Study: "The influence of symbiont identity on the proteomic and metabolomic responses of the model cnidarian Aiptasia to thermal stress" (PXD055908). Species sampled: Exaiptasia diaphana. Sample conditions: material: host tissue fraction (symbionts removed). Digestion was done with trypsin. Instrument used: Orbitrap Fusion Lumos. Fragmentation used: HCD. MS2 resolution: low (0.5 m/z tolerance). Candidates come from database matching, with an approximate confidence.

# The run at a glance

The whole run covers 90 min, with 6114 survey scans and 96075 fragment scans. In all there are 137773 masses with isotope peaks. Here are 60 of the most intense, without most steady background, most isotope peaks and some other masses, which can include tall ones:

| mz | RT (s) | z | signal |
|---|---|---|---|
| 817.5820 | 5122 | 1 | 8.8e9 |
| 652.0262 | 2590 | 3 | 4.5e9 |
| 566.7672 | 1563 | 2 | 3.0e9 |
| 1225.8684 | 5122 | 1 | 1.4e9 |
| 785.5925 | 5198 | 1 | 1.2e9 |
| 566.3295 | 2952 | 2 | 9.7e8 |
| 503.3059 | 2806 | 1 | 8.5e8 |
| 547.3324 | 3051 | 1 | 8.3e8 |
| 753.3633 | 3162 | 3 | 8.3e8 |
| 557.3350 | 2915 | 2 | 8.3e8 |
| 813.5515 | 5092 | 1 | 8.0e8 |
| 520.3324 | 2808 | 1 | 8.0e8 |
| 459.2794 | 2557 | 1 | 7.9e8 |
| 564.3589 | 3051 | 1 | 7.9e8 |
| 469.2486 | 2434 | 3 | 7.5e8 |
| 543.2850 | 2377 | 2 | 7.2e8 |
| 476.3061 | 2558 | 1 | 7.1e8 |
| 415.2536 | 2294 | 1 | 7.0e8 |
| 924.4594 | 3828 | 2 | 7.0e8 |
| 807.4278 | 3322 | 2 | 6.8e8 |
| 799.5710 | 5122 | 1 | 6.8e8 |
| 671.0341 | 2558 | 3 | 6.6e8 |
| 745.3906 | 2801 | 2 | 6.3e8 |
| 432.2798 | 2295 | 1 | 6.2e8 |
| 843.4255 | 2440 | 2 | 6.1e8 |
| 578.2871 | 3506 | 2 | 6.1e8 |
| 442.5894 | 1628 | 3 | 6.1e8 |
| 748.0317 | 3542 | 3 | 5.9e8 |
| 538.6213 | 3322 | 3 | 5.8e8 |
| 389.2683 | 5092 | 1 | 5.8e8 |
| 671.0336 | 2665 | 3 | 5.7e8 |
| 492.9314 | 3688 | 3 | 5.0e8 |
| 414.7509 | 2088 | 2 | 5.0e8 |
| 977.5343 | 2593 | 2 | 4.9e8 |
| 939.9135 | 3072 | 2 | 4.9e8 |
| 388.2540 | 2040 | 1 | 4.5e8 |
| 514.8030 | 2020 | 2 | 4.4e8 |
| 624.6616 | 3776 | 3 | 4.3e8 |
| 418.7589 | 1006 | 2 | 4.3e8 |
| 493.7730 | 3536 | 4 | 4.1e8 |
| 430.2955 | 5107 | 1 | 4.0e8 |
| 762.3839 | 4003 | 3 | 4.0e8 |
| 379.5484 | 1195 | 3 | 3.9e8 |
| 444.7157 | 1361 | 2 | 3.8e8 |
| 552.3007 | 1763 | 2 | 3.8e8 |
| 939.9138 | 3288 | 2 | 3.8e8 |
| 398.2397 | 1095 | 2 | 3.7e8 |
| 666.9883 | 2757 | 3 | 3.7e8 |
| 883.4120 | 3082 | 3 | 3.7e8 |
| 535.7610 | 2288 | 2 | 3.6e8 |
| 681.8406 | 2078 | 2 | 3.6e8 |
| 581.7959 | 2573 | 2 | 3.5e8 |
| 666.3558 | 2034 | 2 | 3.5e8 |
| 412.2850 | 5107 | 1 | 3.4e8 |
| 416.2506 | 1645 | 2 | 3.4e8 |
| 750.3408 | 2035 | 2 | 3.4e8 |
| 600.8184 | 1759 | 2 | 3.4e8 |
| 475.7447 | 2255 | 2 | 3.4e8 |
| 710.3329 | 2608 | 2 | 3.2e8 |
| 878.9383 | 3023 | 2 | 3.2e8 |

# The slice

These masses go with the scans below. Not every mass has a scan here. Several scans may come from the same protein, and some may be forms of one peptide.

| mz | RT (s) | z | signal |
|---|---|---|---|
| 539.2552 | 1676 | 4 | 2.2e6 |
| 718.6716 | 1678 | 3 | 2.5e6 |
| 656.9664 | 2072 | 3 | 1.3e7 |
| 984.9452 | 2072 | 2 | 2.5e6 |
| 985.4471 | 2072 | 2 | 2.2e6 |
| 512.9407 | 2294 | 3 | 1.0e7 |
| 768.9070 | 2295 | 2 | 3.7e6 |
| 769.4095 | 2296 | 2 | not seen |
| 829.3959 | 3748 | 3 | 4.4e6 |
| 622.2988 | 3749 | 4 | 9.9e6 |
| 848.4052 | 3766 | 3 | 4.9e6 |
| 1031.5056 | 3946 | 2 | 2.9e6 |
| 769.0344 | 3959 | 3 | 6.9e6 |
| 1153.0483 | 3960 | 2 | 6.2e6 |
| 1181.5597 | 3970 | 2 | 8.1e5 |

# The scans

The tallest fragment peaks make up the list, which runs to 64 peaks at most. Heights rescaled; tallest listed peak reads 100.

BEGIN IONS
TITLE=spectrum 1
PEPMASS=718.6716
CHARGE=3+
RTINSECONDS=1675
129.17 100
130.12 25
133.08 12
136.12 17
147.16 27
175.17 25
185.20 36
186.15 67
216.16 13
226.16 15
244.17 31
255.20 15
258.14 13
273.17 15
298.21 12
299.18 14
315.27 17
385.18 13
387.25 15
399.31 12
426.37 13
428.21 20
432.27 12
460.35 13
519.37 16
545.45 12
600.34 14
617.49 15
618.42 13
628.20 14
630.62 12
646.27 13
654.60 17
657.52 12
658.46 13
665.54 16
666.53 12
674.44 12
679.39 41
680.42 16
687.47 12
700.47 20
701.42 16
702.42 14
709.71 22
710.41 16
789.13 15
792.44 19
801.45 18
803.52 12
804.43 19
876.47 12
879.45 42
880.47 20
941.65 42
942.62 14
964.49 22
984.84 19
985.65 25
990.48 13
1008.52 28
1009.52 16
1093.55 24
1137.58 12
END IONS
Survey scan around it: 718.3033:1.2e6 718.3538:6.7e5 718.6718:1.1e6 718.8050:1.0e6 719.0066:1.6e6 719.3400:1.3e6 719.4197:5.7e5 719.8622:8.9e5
Suggested sequence: GKSPDGDKYIEC[+57.0215]TENEAIK
Match confidence: 99%
Source protein: Myotrophin (A0A913YBT8)
Peak identities: y_1-H2O = 129.17; immonium Y = 136.12; y_1 = 147.16; b_2 = 186.15; b_3-H2O = 255.20; b_3 = 273.17; y_4 = 460.35; y_7 = 804.43; y_16++ = 941.65; y_8 = 964.49; y_9 = 1093.55

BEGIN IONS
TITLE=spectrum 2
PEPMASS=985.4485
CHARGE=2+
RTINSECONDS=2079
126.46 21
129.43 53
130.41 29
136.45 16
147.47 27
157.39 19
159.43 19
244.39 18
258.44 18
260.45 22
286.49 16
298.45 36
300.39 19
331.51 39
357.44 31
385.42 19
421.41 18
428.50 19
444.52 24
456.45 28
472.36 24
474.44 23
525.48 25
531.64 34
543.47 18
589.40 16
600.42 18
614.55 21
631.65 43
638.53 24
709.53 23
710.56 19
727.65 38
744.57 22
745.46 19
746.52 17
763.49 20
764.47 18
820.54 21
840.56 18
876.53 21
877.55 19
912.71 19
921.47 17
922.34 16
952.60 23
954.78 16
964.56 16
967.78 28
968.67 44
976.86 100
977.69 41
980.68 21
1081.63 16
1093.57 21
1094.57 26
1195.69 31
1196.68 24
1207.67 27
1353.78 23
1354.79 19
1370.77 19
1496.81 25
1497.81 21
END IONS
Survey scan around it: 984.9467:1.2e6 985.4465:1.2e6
Suggested sequence: SPDGDKYIEC[+57.0215]TENEAIK at M+1
Match confidence: 99%
Source protein: Myotrophin (A0A913YBT8)
Peak identities: y_1-H2O = 129.43; immonium Y = 136.45; y_1 = 147.47; a_2 = 157.39; y_2 = 260.45; b_3 = 300.39; y_3 = 331.51; b_4 = 357.44; a_5 = 444.52; b_5 = 472.36; b_6 = 600.42; b_7 = 763.49; b_8 = 876.53; y_8 = 964.56; y_9 = 1093.57

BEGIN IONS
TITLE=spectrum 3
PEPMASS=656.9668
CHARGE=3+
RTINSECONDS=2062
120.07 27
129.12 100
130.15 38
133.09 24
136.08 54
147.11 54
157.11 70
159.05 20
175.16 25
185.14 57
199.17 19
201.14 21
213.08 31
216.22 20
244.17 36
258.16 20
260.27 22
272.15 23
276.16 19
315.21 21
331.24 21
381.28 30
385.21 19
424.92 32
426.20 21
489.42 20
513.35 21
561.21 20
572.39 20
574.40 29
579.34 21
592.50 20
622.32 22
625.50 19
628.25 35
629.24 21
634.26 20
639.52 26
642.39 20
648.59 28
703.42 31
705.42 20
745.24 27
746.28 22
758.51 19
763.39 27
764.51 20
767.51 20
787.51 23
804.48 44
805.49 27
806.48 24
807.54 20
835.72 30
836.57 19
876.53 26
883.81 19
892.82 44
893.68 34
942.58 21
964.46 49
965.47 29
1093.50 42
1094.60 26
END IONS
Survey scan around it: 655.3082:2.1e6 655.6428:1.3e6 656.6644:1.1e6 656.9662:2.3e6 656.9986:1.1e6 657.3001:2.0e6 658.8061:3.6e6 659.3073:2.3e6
Relative to scan 1, this peptide measures about 185.11 Da lighter. Recurring here: that scan's y_1, y_7, y_8 and y_9.
Suggested sequence: SPDGDKYIEC[+57.0215]TENEAIK
Match confidence: 99%
Source protein: Myotrophin (A0A913YBT8)
Peak identities: y_1-H2O = 129.12; immonium Y = 136.08; y_1 = 147.11; a_2 = 157.11; b_2 = 185.14; y_2 = 260.27; a_3 = 272.15; y_3 = 331.24; y_5 = 574.40; y_16+++ = 628.25; y_6 = 703.42; b_7 = 763.39; y_7 = 804.48; y_7 M+1 = 805.49; y_14++ = 835.72; b_8 = 876.53; y_15++ = 892.82; y_8 = 964.46; y_8 M+1 = 965.47; y_9 = 1093.50; y_9 M+1 = 1094.60

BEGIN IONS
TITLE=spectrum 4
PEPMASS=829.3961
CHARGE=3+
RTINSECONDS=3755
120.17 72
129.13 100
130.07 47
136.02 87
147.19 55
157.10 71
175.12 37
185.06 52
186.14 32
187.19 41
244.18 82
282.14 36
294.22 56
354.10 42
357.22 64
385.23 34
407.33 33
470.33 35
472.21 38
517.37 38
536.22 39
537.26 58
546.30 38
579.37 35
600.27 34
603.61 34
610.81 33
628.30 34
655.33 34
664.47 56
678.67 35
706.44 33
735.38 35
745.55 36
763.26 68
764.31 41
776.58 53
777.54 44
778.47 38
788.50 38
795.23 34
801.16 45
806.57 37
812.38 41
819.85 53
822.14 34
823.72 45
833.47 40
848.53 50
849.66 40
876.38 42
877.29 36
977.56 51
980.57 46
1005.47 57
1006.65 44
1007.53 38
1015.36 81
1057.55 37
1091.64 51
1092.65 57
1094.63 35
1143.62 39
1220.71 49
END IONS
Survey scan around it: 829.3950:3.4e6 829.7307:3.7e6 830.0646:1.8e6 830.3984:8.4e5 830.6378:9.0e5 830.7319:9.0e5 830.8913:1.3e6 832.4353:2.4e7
Relative to scan 3, the neutral mass is about 517.29 Da heavier. The peaks in common include scan 3's b_2, b_7, b_8 and y_1. Moved by the same mass: that scan's y_2 to 777.54 (y_6 here), y_3 to 848.53 (y_7 here), y_5 to 1091.64 (y_9 here), y_6 to 1220.71 (y_10 here).
Suggested sequence: SPDGDKYIEC[+57.0215]TENEAIKELFK
Match confidence: 99%
Source protein: Myotrophin (A0A913YBT8)
Peak identities: immonium F = 120.17; y_1-H2O = 129.13; immonium Y = 136.02; y_1 = 147.19; a_2 = 157.10; b_2 = 185.06; y_2 = 294.22; b_4 = 357.22; y_3 = 407.33; b_5 = 472.21; y_4 = 536.22; b_6 = 600.27; y_10++ = 610.81; y_5 = 664.47; b_7 = 763.26; b_7 M+1 = 764.31; y_6 = 777.54; b_14++ = 819.85; precursor-H2O+++ = 823.72; y_7 = 848.53; b_8 = 876.38; y_8 = 977.56; b_9 = 1005.47; b_9 M+1 = 1006.65; y_9 = 1091.64; y_10 = 1220.71

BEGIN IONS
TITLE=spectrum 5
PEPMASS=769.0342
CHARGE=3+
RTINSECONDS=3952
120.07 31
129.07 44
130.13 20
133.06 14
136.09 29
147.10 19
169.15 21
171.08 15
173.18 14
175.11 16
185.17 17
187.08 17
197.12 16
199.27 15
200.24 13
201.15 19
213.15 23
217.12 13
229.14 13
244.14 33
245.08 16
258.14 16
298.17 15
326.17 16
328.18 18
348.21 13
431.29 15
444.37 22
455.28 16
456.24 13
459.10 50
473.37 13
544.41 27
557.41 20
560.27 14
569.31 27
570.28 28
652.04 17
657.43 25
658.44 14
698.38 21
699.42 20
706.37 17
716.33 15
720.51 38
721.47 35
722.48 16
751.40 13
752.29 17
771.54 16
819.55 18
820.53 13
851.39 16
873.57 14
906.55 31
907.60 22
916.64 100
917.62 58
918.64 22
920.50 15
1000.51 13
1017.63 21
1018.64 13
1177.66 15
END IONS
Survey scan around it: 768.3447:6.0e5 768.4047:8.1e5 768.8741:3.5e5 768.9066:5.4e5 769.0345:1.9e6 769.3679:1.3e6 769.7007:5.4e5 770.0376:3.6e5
Suggested sequence: GADPDLEDEGEC[+57.0215]TPVYIAILK
Match confidence: 99%
Source protein: Myotrophin (A0A913YBT8)
Peak identities: b_2 = 129.07; immonium Y = 136.09; y_1 = 147.10; b_3 = 244.14; y_4 = 444.37; y_8++ = 459.10; y_5 = 557.41; b_6 = 569.31; b_7 = 698.38; y_6 = 720.51; y_7 = 819.55; y_8 = 916.64; y_8 M+1 = 917.62; y_9 = 1017.63; y_9 M+1 = 1018.64; y_10 = 1177.66

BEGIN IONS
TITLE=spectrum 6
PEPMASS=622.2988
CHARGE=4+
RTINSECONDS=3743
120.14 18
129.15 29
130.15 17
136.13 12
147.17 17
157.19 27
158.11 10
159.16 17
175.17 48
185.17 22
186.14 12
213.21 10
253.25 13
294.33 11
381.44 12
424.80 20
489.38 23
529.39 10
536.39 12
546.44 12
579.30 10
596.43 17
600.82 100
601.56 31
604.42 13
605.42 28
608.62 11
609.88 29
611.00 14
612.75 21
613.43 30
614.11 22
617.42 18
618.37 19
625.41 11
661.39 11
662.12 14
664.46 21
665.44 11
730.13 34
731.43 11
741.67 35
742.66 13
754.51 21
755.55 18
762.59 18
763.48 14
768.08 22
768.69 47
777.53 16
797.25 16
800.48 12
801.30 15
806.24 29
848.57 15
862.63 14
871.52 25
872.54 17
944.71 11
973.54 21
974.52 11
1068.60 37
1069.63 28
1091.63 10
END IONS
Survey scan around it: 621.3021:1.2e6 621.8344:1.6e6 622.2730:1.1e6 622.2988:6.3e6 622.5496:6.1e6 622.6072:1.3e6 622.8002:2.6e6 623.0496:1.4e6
Same neutral mass as scan 4, at another charge and at about the same time. The peaks in common include that scan's b_2, y_1, y_2, y_4, y_5, y_6, y_7 and y_9.
Suggested sequence: SPDGDKYIEC[+57.0215]TENEAIKELFK
Match confidence: 99%
Source protein: Myotrophin (A0A913YBT8)
Peak identities: immonium F = 120.14; y_1-H2O = 129.15; immonium Y = 136.13; y_1 = 147.17; a_2 = 157.19; b_2 = 185.17; y_2 = 294.33; y_7++ = 424.80; y_4 = 536.39; y_9++ = 546.44; y_11++ = 661.39; y_5 = 664.46; y_5 M+1 = 665.44; y_18+++ = 730.13; y_12++ = 741.67; y_6 = 777.53; y_13++ = 806.24; y_7 = 848.57; y_14++ = 862.63; y_9 = 1091.63

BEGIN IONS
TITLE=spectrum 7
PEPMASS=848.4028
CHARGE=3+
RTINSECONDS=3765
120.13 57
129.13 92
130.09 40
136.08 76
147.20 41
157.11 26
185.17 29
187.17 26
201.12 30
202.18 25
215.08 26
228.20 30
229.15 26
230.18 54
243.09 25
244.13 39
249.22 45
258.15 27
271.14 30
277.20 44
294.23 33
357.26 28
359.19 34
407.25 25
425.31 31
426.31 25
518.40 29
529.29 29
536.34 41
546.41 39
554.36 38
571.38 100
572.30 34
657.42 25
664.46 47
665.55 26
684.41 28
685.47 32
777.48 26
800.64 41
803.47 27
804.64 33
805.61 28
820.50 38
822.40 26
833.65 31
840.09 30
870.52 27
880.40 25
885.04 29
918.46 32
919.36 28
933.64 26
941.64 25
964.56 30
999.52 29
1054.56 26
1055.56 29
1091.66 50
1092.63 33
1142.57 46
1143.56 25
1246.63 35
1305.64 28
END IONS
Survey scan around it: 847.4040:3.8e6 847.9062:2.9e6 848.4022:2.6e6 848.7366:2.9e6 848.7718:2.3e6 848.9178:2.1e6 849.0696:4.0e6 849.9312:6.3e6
Suggested sequence: [+57.0215]-SPDGDKYIEC[+57.0215]TENEAIKELFK
Match confidence: 45%
Alternative assignments: SPD[+57.0215]GDKYIEC[+57.0215]TENEAIKELFK 15%; SPDGD[+57.0215]KYIEC[+57.0215]TENEAIKELFK 10%
These differ only in where the modification sits.
Source protein: Myotrophin (A0A913YBT8), if the peptide is right
Peak identities, assuming the first: immonium F = 120.13; y_1-H2O = 129.13; immonium Y = 136.08; y_1 = 147.20; y_2 = 294.23; b_3 = 357.26; y_3 = 407.25; y_4-H2O = 518.40; b_5 = 529.29; y_4 = 536.34; y_9++ = 546.41; b_6 = 657.42; y_5 = 664.46; y_5 M+1 = 665.55; y_6 = 777.48; y_20+++ = 800.64; b_7 = 820.50; y_9 = 1091.66; y_9 M+1 = 1092.63

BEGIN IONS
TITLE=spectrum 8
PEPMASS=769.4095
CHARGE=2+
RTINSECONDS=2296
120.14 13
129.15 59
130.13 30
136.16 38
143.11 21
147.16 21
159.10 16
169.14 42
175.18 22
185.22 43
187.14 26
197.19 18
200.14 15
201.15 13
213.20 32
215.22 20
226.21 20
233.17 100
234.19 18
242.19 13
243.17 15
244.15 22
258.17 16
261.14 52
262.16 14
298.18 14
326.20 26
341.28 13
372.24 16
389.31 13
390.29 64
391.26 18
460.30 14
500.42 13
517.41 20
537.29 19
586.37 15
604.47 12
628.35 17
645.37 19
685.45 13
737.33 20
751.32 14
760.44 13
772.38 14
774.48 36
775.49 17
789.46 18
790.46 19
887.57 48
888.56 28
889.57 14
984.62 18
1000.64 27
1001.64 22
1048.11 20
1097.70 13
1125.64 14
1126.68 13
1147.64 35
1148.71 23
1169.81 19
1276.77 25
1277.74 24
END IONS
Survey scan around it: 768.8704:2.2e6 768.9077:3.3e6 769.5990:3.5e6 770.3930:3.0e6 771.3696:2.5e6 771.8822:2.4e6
Suggested sequence: M[+15.9949]IEFLLEQGANKK at M+1
Match confidence: 99%
Source protein: Myotrophin (A0A913YBT8)
Peak identities: y_1-H2O = 129.15; y_1 = 147.16; a_2 = 233.17; b_2-H2O = 243.17; b_2 = 261.14; b_3-H2O or y_3-NH3 = 372.24; y_3 = 389.31; b_3 = 390.29; b_3 M+1 = 391.26; y_4 = 460.30; y_5 = 517.41; b_4 = 537.29; y_6 = 645.37; y_7 = 774.48; y_7 M+1 = 775.49; y_8 = 887.57; y_8 M+1 = 888.56; y_9 = 1000.64; y_9 M+1 = 1001.64; y_10 = 1147.64; y_11 = 1276.77; y_11 M+1 = 1277.74

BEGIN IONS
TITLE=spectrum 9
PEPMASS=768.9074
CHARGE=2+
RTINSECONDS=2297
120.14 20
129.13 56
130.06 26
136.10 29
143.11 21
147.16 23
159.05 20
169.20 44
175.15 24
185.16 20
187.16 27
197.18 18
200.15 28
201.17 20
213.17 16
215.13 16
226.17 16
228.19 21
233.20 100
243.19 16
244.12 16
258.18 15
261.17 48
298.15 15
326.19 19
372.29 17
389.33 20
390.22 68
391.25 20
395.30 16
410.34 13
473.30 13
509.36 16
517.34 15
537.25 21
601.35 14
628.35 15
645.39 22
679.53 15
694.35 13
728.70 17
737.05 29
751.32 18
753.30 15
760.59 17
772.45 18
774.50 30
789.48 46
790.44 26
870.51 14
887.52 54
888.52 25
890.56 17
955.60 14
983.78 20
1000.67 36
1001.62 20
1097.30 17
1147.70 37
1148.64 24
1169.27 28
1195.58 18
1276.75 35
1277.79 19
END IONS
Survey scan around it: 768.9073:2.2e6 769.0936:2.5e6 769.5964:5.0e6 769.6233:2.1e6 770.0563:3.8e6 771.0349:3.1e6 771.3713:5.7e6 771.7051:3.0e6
Suggested sequence: M[+15.9949]IEFLLEQGANKK
Match confidence: 99%
Source protein: Myotrophin (A0A913YBT8)
Peak identities: y_1-H2O = 129.13; y_1 = 147.16; a_2 = 233.20; b_2-H2O = 243.19; b_2 = 261.17; y_3-NH3 or b_3-H2O = 372.29; y_3 = 389.33; b_3 = 390.22; b_3 M+1 = 391.25; a_4 = 509.36; y_5 = 517.34; b_4 = 537.25; y_6-NH3 = 628.35; y_6 = 645.39; y_7 = 774.50; y_8-NH3 = 870.51; y_8 = 887.52; y_8 M+1 = 888.52; y_9 = 1000.67; y_9 M+1 = 1001.62; y_10 = 1147.70; y_11 = 1276.75; y_11 M+1 = 1277.79

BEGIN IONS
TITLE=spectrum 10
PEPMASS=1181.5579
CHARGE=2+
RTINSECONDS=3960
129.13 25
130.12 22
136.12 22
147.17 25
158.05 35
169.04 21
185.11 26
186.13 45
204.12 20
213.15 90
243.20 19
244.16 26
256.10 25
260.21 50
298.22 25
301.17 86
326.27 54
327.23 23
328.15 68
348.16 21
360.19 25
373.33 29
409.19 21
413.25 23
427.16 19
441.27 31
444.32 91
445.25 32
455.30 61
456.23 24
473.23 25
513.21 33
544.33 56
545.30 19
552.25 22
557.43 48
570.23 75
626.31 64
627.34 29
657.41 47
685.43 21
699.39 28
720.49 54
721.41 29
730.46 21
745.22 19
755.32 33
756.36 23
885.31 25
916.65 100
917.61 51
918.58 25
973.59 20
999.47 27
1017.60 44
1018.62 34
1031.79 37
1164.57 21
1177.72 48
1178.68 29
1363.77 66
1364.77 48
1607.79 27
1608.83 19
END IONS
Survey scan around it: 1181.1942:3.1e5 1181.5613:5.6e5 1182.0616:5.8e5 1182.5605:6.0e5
Relative to scan 5, this peptide measures about 57.02 Da heavier. Recurring here: scan 5's y_1, y_4, y_5, y_6, y_8, y_9 and y_10. Shifted by that mass: that scan's b_2 to 186.13, b_3 to 301.17, b_6 to 626.31, b_7 to 755.32.
Suggested sequence: [+57.0215]-GADPDLEDEGEC[+57.0215]TPVYIAILK
Match confidence: 65%
Source protein: Myotrophin (A0A913YBT8), if the peptide is right
Peak identities: y_1-H2O = 129.13; immonium Y = 136.12; y_1 = 147.17; a_2 = 158.05; b_2-NH3 = 169.04; b_2 = 186.13; y_2-NH3 = 243.20; y_2 = 260.21; b_3 = 301.17; y_3 = 373.33; y_4 = 444.32; y_4 M+1 = 445.25; b_5 = 513.21; y_5 = 557.43; b_6 = 626.31; b_6 M+1 = 627.34; y_6 = 720.49; y_6 M+1 = 721.41; b_7 = 755.32; y_8 = 916.65; y_8 M+1 = 917.61; b_9 = 999.47; y_9 = 1017.60; y_9 M+1 = 1018.62; y_18++ = 1031.79; y_10 = 1177.72; y_10 M+1 = 1178.68; y_12 = 1363.77; y_12 M+1 = 1364.77; y_14 = 1607.79; y_14 M+1 = 1608.83

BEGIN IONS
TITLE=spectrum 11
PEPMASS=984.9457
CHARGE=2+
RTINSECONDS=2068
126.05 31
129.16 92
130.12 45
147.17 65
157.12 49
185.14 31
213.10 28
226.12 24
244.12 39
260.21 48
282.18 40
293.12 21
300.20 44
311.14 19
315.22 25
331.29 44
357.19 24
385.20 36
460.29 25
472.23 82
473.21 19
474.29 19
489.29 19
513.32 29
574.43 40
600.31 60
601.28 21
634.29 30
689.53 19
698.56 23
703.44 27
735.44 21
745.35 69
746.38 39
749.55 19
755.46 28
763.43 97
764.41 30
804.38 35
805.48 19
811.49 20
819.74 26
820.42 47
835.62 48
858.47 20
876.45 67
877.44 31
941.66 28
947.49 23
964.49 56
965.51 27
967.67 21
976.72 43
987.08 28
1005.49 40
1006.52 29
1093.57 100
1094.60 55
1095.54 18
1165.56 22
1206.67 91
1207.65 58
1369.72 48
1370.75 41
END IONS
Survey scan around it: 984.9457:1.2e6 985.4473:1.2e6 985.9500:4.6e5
The same neutral mass as scan 3, at another charge and at about the same time. Recurring here: scan 3's y_2, y_3, y_5, y_6, y_7, y_8, y_9 and y_14++.
Suggested sequence: SPDGDKYIEC[+57.0215]TENEAIK
Match confidence: 99%
Source protein: Myotrophin (A0A913YBT8)
Peak identities: y_1-H2O = 129.16; y_1 = 147.17; a_2 = 157.12; b_2 = 185.14; y_2 = 260.21; b_3-H2O = 282.18; b_3 = 300.20; y_3 = 331.29; b_4 = 357.19; y_4 = 460.29; b_5 = 472.23; b_5 M+1 = 473.21; y_5 = 574.43; b_6 = 600.31; b_6 M+1 = 601.28; b_12++ = 698.56; y_6 = 703.44; a_7 = 735.44; b_7-H2O = 745.35; b_7-H2O M+1 = 746.38; y_12++ = 749.55; b_13++ = 755.46; b_7 = 763.43; b_7 M+1 = 764.41; y_7 = 804.38; y_7 M+1 = 805.48; y_14++ = 835.62; b_8-H2O = 858.47; b_8 = 876.45; b_8 M+1 = 877.44; y_16++ = 941.66; y_8-NH3 = 947.49; y_8 = 964.49; y_8 M+1 = 965.51; b_9 = 1005.49; b_9 M+1 = 1006.52; y_9 = 1093.57; y_9 M+1 = 1094.60; b_10 = 1165.56; y_10 = 1206.67; y_10 M+1 = 1207.65; y_11 = 1369.72; y_11 M+1 = 1370.75

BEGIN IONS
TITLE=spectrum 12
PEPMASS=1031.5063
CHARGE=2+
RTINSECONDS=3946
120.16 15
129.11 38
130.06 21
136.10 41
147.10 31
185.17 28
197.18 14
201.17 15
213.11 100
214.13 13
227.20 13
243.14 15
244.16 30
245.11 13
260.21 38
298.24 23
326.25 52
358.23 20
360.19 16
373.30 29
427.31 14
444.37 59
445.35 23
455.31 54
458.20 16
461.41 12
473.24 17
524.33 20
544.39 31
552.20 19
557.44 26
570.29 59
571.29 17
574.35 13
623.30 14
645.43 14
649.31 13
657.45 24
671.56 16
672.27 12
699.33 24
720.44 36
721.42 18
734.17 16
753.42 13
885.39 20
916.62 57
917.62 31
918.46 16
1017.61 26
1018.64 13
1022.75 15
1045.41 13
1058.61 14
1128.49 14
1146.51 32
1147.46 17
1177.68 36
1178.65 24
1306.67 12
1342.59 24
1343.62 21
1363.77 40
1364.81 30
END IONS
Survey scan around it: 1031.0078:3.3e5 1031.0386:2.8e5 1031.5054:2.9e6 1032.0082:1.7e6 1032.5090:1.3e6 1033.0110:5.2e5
Relative to scan 5, the neutral mass is about 243.08 Da lighter. Shared peaks include that scan's y_1, y_4, y_5, y_6, y_8, y_9 and y_10. Shifted by that mass: scan 5's b_6 to 326.25 (b_3 here), b_7 to 455.31 (b_4 here).
Suggested sequence: PDLEDEGEC[+57.0215]TPVYIAILK
Match confidence: 99%
Source protein: Myotrophin (A0A913YBT8)
Peak identities: y_1-H2O = 129.11; immonium Y = 136.10; y_1 = 147.10; a_2 = 185.17; b_2 = 213.11; y_2-NH3 = 243.14; y_2 = 260.21; a_3 = 298.24; b_3 = 326.25; y_3 = 373.30; y_4-NH3 or a_4 = 427.31; y_4 = 444.37; y_4 M+1 = 445.35; b_4 = 455.31; b_5-H2O = 552.20; y_5 = 557.44; b_5 = 570.29; b_5 M+1 = 571.29; b_6 = 699.33; y_6 = 720.44; y_6 M+1 = 721.42; b_8 = 885.39; y_8 = 916.62; y_8 M+1 = 917.62; y_9 = 1017.61; y_9 M+1 = 1018.64; precursor-H2O++ = 1022.75; b_9 = 1045.41; b_10-H2O = 1128.49; b_10 = 1146.51; b_10 M+1 = 1147.46; y_10 = 1177.68; y_10 M+1 = 1178.65; y_11 = 1306.67; b_12 = 1342.59; b_12 M+1 = 1343.62; y_12 = 1363.77; y_12 M+1 = 1364.81

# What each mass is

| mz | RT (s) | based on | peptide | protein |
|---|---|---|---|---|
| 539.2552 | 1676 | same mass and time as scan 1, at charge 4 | GKSPDGDKYIEC[+57.0215]TENEAIK | Myotrophin (A0A913YBT8) |
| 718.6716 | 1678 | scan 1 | GKSPDGDKYIEC[+57.0215]TENEAIK | Myotrophin (A0A913YBT8) |
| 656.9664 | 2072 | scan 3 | SPDGDKYIEC[+57.0215]TENEAIK | Myotrophin (A0A913YBT8) |
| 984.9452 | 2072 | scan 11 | SPDGDKYIEC[+57.0215]TENEAIK | Myotrophin (A0A913YBT8) |
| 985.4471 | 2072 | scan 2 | SPDGDKYIEC[+57.0215]TENEAIK at M+1 | Myotrophin (A0A913YBT8) |
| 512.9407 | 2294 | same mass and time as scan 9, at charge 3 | M[+15.9949]IEFLLEQGANKK | Myotrophin (A0A913YBT8) |
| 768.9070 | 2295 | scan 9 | M[+15.9949]IEFLLEQGANKK | Myotrophin (A0A913YBT8) |
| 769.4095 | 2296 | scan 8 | M[+15.9949]IEFLLEQGANKK at M+1 | Myotrophin (A0A913YBT8) |
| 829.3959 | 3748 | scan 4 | SPDGDKYIEC[+57.0215]TENEAIKELFK | Myotrophin (A0A913YBT8) |
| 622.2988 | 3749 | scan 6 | SPDGDKYIEC[+57.0215]TENEAIKELFK | Myotrophin (A0A913YBT8) |
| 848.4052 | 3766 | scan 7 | [+57.0215]-SPDGDKYIEC[+57.0215]TENEAIKELFK (only a guess) | Myotrophin (A0A913YBT8), if the peptide is right |
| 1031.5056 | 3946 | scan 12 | PDLEDEGEC[+57.0215]TPVYIAILK | Myotrophin (A0A913YBT8) |
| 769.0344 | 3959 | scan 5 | GADPDLEDEGEC[+57.0215]TPVYIAILK | Myotrophin (A0A913YBT8) |
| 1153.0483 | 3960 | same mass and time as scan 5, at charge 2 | GADPDLEDEGEC[+57.0215]TPVYIAILK | Myotrophin (A0A913YBT8) |
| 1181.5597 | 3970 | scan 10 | [+57.0215]-GADPDLEDEGEC[+57.0215]TPVYIAILK (uncertain) | Myotrophin (A0A913YBT8), if the peptide is right |

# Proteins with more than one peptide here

- Scans 1, 2, 3, 4, 5, 6, 8, 9, 11 and 12: 6 peptides of Myotrophin (A0A913YBT8). These scans cover residues 57-77 and 82-117 of its 117 residues. Scans 7 and 10 may belong here too.